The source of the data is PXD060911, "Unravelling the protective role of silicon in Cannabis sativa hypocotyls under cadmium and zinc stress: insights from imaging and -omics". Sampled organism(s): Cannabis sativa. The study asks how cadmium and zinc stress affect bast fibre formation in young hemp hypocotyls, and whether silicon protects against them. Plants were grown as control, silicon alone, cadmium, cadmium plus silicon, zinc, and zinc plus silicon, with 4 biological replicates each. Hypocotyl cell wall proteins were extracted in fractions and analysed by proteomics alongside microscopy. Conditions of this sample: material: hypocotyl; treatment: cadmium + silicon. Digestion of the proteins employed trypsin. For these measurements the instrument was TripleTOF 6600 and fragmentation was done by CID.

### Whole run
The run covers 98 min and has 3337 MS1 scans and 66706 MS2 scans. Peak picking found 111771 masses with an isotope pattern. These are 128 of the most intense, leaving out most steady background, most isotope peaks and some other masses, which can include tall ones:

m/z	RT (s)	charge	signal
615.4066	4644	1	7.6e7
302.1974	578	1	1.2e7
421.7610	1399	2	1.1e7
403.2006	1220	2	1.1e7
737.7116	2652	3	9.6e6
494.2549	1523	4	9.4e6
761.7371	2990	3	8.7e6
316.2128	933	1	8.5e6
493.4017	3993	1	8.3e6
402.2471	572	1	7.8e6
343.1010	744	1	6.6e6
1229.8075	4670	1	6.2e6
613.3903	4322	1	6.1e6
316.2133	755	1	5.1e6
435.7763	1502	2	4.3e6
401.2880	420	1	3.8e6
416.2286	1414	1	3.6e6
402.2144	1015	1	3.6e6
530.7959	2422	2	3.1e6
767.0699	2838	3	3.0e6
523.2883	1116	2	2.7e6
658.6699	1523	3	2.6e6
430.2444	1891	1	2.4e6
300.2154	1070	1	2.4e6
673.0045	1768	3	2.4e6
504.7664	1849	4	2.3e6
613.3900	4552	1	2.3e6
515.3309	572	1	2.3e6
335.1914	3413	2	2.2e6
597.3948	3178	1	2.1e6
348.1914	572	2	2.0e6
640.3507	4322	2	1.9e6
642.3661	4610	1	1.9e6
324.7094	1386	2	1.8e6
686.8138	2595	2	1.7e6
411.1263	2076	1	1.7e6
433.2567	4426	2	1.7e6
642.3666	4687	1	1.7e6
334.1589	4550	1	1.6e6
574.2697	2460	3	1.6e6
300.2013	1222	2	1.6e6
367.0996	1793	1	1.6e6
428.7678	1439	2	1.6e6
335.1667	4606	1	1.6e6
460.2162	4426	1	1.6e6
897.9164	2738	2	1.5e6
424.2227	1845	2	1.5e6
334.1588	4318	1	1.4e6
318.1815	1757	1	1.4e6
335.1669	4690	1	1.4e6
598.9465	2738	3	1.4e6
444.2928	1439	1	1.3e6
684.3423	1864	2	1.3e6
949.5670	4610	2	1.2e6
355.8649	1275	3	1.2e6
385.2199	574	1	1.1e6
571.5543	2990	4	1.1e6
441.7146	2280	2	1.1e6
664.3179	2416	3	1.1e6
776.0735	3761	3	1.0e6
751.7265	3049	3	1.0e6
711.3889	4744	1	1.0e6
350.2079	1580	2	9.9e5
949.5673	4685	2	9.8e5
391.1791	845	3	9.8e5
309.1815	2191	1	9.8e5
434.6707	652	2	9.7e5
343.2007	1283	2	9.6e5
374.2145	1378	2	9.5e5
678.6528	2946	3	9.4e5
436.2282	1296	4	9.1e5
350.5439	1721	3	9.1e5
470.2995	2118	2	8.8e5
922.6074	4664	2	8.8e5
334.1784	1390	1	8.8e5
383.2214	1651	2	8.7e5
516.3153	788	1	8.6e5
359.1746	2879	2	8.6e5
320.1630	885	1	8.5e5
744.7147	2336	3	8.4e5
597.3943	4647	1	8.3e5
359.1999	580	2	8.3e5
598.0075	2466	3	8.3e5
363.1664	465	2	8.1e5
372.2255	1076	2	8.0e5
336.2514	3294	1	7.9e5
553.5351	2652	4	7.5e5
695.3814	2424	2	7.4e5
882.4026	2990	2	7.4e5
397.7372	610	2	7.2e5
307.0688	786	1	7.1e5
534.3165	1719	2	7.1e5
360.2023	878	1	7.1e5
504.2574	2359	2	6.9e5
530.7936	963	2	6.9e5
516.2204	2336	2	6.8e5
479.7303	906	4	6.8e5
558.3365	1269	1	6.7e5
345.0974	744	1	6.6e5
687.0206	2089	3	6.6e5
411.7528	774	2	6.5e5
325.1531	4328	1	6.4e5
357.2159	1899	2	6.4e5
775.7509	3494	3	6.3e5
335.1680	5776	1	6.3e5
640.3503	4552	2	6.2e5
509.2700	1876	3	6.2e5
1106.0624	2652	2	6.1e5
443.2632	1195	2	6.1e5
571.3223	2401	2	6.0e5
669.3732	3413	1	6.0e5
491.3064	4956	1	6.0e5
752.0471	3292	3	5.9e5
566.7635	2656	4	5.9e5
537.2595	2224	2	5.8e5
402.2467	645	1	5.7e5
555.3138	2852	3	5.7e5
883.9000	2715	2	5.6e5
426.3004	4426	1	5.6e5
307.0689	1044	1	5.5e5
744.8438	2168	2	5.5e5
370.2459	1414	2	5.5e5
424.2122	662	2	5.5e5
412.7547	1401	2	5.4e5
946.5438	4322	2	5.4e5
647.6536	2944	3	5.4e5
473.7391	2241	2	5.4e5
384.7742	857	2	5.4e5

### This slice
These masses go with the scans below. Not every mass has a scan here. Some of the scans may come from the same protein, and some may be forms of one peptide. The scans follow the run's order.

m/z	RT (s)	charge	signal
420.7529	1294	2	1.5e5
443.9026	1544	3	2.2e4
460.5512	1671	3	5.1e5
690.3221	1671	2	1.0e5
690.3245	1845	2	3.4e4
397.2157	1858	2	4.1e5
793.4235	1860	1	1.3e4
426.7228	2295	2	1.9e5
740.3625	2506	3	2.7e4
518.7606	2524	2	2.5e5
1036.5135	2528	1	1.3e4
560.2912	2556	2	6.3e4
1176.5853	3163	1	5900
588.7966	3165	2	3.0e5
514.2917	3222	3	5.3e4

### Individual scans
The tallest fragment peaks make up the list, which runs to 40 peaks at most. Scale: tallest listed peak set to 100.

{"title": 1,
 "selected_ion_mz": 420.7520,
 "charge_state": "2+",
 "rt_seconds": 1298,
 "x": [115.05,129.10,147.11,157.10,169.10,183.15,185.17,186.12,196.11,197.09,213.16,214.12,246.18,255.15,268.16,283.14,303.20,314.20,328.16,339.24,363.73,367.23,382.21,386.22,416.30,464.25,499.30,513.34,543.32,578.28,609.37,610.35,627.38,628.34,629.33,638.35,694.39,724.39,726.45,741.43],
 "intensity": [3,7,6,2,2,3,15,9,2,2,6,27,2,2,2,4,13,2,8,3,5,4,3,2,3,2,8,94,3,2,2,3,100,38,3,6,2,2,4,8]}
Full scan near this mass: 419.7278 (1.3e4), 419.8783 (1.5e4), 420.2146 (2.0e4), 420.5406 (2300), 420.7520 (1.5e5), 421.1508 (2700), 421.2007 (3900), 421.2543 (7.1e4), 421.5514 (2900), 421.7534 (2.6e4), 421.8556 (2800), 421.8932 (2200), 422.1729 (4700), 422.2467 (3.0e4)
Marked peaks:
y6 627.38
y5 513.34
b3 214.12
y3 303.20
a3 186.12
b4 328.16
y1-H2O 129.10
y1 147.11
y7(2+) 363.73
y7 726.45
int PLGV 367.23
y6-NH3 610.35
b2 115.05
int PLG 268.16
y2 246.18
y6(2+) 314.20
b7-NH3 578.28
int GV 157.10
b8 694.39
b3-H2O 196.11
Top candidate: GGVNPLGVK (firm)

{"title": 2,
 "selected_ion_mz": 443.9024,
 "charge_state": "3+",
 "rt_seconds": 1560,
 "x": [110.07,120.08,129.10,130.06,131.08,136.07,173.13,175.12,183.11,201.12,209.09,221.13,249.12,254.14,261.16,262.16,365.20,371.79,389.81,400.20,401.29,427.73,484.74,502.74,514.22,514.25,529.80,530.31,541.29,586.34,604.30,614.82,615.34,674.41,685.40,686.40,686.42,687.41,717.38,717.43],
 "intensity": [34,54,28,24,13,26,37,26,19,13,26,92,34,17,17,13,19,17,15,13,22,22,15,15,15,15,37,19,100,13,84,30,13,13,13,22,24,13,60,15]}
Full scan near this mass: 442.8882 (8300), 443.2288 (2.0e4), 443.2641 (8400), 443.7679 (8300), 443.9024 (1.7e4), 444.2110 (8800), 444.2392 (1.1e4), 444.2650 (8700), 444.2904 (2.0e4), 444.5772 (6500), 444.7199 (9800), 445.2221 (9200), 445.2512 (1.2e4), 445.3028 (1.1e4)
Marked peaks:
y9(2+) 541.29
a2 221.13
y5 604.30
y6 717.38
immonium F 120.08
int IS-CO 173.13
immonium H 110.07
b2 249.12
y10(2+) 614.82
y1 175.12
y7(2+) 427.73
int IS-H2O 183.11
int FI 261.16
y8(2+) 484.74
int IS 201.12
Top candidate: TFINHISENVR (firm)

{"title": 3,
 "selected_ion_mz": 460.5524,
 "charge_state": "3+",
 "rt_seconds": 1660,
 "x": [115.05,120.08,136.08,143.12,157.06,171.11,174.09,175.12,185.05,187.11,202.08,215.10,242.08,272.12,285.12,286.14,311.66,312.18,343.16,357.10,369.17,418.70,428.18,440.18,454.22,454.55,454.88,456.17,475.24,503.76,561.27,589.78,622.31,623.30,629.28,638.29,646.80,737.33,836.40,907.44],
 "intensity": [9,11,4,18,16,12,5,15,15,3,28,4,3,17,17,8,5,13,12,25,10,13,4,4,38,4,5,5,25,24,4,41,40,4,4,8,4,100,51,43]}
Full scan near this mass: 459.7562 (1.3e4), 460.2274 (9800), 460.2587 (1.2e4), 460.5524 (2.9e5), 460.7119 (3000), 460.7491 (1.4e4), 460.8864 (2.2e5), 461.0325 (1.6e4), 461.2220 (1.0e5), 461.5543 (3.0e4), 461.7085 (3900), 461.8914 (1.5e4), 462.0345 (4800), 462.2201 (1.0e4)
Marked peaks:
y5 737.33
y6 836.40
y7 907.44
y10(2+) 589.78
y4 622.31
y7(2+) 454.22
b2 202.08
b4-NH3 357.10
y3 475.24
y8(2+) 503.76
int VA-CO 143.12
int GDV 272.12
y1 175.12
b2-NH3 185.05
y2 312.18
y6(2+) 418.70
int VA 171.11
int GDVA 343.16
immonium F 120.08
y5(2+) 369.17
y11-NH3(2+) 638.29
int DVA 286.14
parent-NH3(3+) 454.88
b5-NH3 456.17
a2 174.09
y4(2+) 311.66
int DV 215.10
y9(2+) 561.27
parent-H2O(3+) 454.55
y11(2+) 646.80
immonium Y 136.08
b3-NH3 242.08
int DV-CO 187.11
Top candidate: SNGDVAVDFYHR (firm)

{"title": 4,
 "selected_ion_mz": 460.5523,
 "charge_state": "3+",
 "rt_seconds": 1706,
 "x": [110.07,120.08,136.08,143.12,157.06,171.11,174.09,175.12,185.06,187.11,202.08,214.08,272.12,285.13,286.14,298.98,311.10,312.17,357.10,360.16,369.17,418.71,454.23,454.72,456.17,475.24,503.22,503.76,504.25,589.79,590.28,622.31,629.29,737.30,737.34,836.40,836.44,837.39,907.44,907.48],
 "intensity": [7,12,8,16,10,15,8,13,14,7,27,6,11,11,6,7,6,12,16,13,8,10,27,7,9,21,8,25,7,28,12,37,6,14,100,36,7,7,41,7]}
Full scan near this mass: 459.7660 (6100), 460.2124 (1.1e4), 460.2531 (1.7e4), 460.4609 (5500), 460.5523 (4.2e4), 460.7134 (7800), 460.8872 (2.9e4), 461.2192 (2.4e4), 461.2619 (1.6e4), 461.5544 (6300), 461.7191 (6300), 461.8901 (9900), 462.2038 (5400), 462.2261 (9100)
Same precursor as scan 3. The peaks in common include scan 3's y5, y5(2+), y6, y6(2+), y7, y7(2+), y8(2+) and y10(2+).
Marked peaks:
y5 737.34
y7 907.44
y4 622.31
y6 836.40
y10(2+) 589.79
y7(2+) 454.23
b2 202.08
y8(2+) 503.76
y3 475.24
b4-NH3 357.10
int VA-CO 143.12
int VA 171.11
b2-NH3 185.06
y1 175.12
y5-H2O(2+) 360.16
immonium F 120.08
y2 312.17
y6(2+) 418.71
b5-NH3 456.17
immonium Y 136.08
y5(2+) 369.17
a2 174.09
immonium H 110.07
int DVA 286.14
Top candidate: SNGDVAVDFYHR (firm)

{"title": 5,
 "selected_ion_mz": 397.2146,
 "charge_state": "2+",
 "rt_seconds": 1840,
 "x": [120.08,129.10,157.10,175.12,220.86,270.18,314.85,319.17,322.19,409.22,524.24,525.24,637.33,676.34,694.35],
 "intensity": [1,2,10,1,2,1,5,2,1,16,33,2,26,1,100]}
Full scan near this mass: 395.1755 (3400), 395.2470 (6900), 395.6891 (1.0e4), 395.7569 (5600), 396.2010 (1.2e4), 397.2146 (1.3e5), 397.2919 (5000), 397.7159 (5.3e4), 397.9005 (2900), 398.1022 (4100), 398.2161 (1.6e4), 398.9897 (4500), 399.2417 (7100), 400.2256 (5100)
Marked peaks:
y6 694.35
y4 524.24
y5 637.33
y3 409.22
b2 157.10
y5(2+) 319.17
a2 129.10
y1 175.12
b3 270.18
y2 322.19
y6-H2O 676.34
immonium F 120.08
Top candidate: VGLDSFR (firm)

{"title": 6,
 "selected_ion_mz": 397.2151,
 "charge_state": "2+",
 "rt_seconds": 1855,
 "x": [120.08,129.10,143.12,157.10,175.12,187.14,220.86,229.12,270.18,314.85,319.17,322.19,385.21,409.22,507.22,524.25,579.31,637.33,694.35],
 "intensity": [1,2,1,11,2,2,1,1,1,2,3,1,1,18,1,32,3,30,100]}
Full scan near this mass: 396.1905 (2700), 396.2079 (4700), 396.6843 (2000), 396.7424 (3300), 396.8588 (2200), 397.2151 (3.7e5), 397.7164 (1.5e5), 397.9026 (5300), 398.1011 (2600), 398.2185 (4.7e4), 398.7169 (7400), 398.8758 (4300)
The same precursor as scan 5 and at about the same time. The peaks in common include that scan's b3, y1, y2, y3, y4, y5, y5(2+) and y6.
Marked peaks:
y6 694.35
y4 524.25
y5 637.33
y3 409.22
b2 157.10
y5(2+) 319.17
a2 129.10
y1 175.12
b3 270.18
immonium F 120.08
b4 385.21
y2 322.19
y4-NH3 507.22
int LD 229.12
Top candidate: VGLDSFR (firm)

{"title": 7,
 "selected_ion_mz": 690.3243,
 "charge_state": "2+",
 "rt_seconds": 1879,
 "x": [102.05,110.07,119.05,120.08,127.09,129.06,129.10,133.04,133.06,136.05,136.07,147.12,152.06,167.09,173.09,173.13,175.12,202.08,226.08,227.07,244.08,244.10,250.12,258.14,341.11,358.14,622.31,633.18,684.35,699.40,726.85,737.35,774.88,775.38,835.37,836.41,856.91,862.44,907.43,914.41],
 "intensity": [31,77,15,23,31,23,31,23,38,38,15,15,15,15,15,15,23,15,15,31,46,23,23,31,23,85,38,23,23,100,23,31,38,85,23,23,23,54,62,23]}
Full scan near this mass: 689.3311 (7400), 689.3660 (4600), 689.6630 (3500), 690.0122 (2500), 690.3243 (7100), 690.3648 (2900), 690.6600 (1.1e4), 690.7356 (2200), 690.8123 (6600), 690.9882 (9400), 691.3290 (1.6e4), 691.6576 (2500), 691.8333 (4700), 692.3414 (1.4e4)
The same neutral mass as scan 4, at another charge, but 3 min later. Shared peaks include that scan's b2, y1, y4, y6 and y7.
Marked peaks:
immonium H 110.07
y7 907.43
y4 622.31
immonium F 120.08
y1 175.12
y6 836.41
immonium Y 136.07
b2 202.08
Top candidate: SNGDVAVDFYHR (firm)

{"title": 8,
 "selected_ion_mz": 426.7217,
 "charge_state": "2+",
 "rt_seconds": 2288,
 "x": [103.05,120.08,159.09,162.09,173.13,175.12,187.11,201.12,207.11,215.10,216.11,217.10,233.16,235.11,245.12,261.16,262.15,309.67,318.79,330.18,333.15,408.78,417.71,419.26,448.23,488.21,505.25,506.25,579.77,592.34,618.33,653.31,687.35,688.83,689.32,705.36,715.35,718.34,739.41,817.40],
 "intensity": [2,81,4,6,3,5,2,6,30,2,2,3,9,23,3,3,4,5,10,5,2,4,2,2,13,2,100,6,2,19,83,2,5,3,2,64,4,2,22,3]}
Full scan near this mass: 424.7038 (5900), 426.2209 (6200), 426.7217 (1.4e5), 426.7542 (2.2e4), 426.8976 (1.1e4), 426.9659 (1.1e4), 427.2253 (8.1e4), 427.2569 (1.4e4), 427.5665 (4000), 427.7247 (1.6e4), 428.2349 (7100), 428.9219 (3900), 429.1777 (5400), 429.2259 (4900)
Marked peaks:
y4 505.25
y5 618.33
immonium F 120.08
y6 705.36
a2 207.11
b2 235.11
y3 448.23
int SI 201.12
b3-H2O 330.18
y1 175.12
y5(2+) 309.67
y6-H2O 687.35
immonium W 159.09
y2 262.15
b2-H2O 217.10
y2-NH3 245.12
int SI-CO 173.13
parent-H2O(2+) 417.71
Top candidate: FSIGWSR (firm)

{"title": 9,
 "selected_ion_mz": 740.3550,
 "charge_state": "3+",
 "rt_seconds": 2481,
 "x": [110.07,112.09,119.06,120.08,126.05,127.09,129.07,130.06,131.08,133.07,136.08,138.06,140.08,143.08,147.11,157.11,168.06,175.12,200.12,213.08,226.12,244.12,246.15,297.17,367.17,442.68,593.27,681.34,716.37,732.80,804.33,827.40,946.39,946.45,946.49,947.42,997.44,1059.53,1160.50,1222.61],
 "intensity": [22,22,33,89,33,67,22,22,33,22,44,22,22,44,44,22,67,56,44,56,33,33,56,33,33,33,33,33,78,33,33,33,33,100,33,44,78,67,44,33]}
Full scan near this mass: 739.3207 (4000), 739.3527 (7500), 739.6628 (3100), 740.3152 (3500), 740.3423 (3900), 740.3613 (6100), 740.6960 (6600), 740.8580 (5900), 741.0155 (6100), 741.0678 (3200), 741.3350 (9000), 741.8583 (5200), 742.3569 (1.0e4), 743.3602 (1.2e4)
Marked peaks:
y9 946.45
y7 716.37
b8 997.44
y10 1059.53
y1 175.12
y2 246.15
immonium Y 136.08
b9 1160.50
b7(2+) 442.68
y8-H2O 827.40
y11 1222.61
immonium H 110.07
immonium R-NH3 112.09
Top candidate: EHYNNPEIYITENGLADAR (good)

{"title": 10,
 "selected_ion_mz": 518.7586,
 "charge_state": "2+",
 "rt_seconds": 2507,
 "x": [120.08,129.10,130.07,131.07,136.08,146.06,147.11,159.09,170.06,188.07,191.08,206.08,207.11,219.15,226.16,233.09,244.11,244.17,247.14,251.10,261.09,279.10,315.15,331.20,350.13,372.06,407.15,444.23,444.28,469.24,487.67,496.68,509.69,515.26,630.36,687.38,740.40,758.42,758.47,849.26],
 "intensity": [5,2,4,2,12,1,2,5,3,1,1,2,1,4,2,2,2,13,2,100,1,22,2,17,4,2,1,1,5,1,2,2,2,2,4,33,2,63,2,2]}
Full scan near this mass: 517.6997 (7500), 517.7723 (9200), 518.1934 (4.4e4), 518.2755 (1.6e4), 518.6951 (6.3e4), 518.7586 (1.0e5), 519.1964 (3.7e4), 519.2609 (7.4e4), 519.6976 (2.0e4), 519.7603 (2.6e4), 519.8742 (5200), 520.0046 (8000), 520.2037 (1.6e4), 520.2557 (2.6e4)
Marked peaks:
a2 251.10
y7 758.42
y6 687.38
b2 279.10
y3 331.20
y2 244.17
immonium Y 136.08
immonium W 159.09
y4 444.28
y5 630.36
b3 350.13
y1 147.11
int GW 244.11
y2-H2O 226.16
int AGW 315.15
y1-H2O 129.10
y7-H2O 740.40
int GWLS 444.23
b4 407.15
b2-H2O 261.09
Top candidate: DYAGWLSPK (firm)

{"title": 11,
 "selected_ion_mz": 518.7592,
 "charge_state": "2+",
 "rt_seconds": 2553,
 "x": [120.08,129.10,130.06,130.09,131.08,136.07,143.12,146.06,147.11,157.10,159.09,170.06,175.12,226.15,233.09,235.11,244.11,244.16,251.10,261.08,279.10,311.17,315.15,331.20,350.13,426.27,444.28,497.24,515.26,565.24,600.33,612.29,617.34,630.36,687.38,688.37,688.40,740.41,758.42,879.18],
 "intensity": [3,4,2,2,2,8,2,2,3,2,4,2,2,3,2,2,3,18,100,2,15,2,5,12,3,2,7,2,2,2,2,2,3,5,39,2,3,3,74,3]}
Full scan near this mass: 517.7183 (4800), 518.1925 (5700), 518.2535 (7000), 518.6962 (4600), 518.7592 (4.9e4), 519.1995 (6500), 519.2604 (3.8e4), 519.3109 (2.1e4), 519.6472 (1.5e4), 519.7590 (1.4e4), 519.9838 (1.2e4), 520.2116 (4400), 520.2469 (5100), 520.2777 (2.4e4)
Same precursor as scan 10. Shared peaks include scan 10's b3, y1, y2, y3, y4, y5, y6 and y7.
Marked peaks:
a2 251.10
y7 758.42
y6 687.38
y2 244.16
b2 279.10
y3 331.20
immonium Y 136.07
y4 444.28
y5 630.36
immonium W 159.09
y1-H2O 129.10
y1 147.11
int GW 244.11
y7-H2O 740.41
y2-H2O 226.15
b3 350.13
y4-H2O 426.27
int YA 235.11
y1-NH3 130.09
Top candidate: DYAGWLSPK (firm)

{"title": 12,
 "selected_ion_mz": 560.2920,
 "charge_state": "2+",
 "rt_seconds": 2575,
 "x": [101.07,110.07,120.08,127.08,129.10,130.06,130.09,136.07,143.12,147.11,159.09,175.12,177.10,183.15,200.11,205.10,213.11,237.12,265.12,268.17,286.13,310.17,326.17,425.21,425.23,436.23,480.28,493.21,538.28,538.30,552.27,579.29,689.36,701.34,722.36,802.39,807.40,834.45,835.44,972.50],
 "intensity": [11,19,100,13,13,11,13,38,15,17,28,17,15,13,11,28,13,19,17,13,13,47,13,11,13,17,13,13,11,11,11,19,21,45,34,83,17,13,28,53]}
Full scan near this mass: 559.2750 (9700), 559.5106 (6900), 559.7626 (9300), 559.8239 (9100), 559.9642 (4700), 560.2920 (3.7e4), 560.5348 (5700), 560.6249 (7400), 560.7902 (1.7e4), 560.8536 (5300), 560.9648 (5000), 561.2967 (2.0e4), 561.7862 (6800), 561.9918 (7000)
Marked peaks:
immonium F 120.08
y6 802.39
y8 972.50
y2 310.17
y5 701.34
immonium Y 136.07
b2 205.10
y1 147.11
a2 177.10
y1-H2O 129.10
y1-NH3 130.09
y3 425.21
y4 538.28
Top candidate: FGITYIDYK (firm)

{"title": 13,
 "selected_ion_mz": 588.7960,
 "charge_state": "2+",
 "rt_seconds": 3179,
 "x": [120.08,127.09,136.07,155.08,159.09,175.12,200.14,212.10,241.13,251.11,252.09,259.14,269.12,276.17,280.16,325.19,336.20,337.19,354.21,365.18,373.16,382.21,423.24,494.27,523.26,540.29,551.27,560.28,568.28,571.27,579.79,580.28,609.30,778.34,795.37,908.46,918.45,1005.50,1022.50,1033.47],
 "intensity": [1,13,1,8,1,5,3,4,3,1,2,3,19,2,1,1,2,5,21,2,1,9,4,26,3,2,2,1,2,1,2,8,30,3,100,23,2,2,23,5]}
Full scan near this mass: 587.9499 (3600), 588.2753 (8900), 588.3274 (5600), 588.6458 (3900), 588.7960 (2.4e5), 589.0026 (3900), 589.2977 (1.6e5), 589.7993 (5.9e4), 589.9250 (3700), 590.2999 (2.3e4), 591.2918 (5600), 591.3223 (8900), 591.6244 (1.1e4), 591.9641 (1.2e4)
Marked peaks:
y6 795.37
y5 609.30
y4 494.27
y7 908.46
y8 1022.50
a4 354.21
b3 269.12
a2 127.09
b4 382.21
parent-NH3(2+) 580.28
b2 155.08
y1 175.12
y3 423.24
int PN 212.10
a3 241.13
y6-NH3 778.34
y2-NH3 259.14
parent-H2O(2+) 579.79
a5 540.29
b3-NH3 252.09
y2 276.17
b5-NH3 551.27
b5 568.28
b4-NH3 365.18
immonium F 120.08
y9(2+) 560.28
int PNI 325.19
immonium W 159.09
b3-H2O 251.11
Top candidate: GPNIWDAFTR (firm)

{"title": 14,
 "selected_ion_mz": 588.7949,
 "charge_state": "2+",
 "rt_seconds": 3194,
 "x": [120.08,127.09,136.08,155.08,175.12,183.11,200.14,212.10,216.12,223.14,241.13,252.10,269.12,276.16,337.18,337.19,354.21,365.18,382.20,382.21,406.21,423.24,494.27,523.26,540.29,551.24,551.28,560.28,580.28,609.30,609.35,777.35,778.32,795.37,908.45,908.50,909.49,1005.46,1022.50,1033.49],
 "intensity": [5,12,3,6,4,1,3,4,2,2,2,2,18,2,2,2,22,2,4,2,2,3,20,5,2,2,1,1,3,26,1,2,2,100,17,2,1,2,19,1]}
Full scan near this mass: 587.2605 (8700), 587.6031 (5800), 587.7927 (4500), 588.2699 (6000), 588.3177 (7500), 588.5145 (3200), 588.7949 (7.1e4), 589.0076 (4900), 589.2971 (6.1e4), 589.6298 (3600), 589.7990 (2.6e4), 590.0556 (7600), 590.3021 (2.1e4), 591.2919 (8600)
The same precursor as scan 13 and at about the same time. Recurring here: scan 13's y2, y3, y4, y5, y6, y7, y8 and y9(2+).
Marked peaks:
y6 795.37
y5 609.30
a4 354.21
y4 494.27
y8 1022.50
b3 269.12
y7 908.45
a2 127.09
b2 155.08
immonium F 120.08
y1 175.12
y3 423.24
parent-NH3(2+) 580.28
a3 241.13
b3-NH3 252.10
b4 382.21
y3-NH3 406.21
y8-NH3 1005.46
y2 276.16
b4-NH3 365.18
y9-H2O(2+) 551.28
y9(2+) 560.28
Top candidate: GPNIWDAFTR (firm)

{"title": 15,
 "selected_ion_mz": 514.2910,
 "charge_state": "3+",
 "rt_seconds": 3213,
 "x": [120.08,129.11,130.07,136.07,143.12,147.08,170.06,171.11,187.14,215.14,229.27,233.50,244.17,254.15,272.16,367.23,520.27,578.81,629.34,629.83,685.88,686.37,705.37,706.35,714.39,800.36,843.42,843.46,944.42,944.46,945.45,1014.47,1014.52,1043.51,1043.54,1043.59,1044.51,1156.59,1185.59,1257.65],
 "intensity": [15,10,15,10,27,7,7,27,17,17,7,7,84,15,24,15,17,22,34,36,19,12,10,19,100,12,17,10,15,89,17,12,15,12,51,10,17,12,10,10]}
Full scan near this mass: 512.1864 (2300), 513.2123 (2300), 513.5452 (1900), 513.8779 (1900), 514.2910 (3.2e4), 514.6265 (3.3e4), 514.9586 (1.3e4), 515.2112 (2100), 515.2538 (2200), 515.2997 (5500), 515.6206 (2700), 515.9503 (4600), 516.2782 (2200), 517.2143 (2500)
Marked peaks:
y12(2+) 714.39
y7 944.46
y2 244.17
y8 1043.54
y10(2+) 629.34
a2 143.12
b2 171.11
int GIT 272.16
y9(2+) 578.81
y11(2+) 685.88
y5 706.35
y4 520.27
y6 843.42
immonium F 120.08
int GIT-H2O 254.15
b4-H2O 367.23
y9 1156.59
y12-H2O(2+) 705.37
y10 1257.65
Top candidate: IGITIVTHWFEPK (firm)

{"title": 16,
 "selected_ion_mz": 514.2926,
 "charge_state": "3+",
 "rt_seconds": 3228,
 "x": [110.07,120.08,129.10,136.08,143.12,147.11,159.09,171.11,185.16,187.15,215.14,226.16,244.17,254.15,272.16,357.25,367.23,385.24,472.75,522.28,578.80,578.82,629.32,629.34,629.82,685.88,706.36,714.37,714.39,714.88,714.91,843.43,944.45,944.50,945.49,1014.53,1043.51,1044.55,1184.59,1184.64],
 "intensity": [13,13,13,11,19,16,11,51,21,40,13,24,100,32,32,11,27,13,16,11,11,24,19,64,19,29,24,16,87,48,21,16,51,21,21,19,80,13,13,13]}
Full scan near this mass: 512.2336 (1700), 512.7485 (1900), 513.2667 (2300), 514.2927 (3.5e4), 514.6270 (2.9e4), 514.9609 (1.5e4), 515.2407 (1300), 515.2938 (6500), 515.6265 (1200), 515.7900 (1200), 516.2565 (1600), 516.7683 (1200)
The same precursor as scan 15 and at about the same time. Shared peaks include scan 15's y2, y5, y6, y7, y9(2+), y10(2+), y11(2+) and y12(2+).
Marked peaks:
y2 244.17
y12(2+) 714.39
y8 1043.51
y10(2+) 629.34
b2 171.11
y7 944.45
int IT-CO 187.15
int GIT-H2O 254.15
int GIT 272.16
y11(2+) 685.88
b4-H2O 367.23
y2-H2O 226.16
y9(2+) 578.82
y5 706.36
a2 143.12
y1 147.11
y6 843.43
immonium H 110.07
immonium F 120.08
int IT 215.14
b4 385.24
immonium W 159.09
a4 357.25
Top candidate: IGITIVTHWFEPK (firm)

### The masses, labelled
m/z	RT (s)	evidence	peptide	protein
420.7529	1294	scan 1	GGVNPLGVK	a variant or close relative of Uncharacterized protein (A0A803Q8A1)
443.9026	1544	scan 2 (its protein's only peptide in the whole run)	TFINHISENVR	Protein kinase domain-containing protein (A0A7J6I1H1) (rests on one peptide)
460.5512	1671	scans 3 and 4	SNGDVAVDFYHR	Uncharacterized protein (A0A803Q8A1)
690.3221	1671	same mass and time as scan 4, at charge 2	SNGDVAVDFYHR	Uncharacterized protein (A0A803Q8A1)
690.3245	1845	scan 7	SNGDVAVDFYHR	Uncharacterized protein (A0A803Q8A1)
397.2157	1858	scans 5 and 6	VGLDSFR	Uncharacterized protein (A0A803Q8A1)
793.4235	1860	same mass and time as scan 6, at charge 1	VGLDSFR	Uncharacterized protein (A0A803Q8A1)
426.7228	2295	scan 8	FSIGWSR	Uncharacterized protein (A0A803Q8A1)
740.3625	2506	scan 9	EHYNNPEIYITENGLADAR	Uncharacterized protein (A0A803Q8A1)
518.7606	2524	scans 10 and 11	DYAGWLSPK	Uncharacterized protein (A0A803Q8A1)
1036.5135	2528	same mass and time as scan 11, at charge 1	DYAGWLSPK	Uncharacterized protein (A0A803Q8A1)
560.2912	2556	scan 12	FGITYIDYK	Uncharacterized protein (A0A803Q8A1)
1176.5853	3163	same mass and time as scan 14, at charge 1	GPNIWDAFTR	Uncharacterized protein (A0A803Q8A1)
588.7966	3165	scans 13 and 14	GPNIWDAFTR	Uncharacterized protein (A0A803Q8A1)
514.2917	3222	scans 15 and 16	IGITIVTHWFEPK	Uncharacterized protein (A0A803Q8A1)

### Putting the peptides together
- Scans 1, 3, 4, 5, 6, 7, 8, 9, 10, 11, 12, 13, 14, 15 and 16: 9 peptides of Uncharacterized protein (LOC115725002, A0A803Q8A1) or of its close relatives.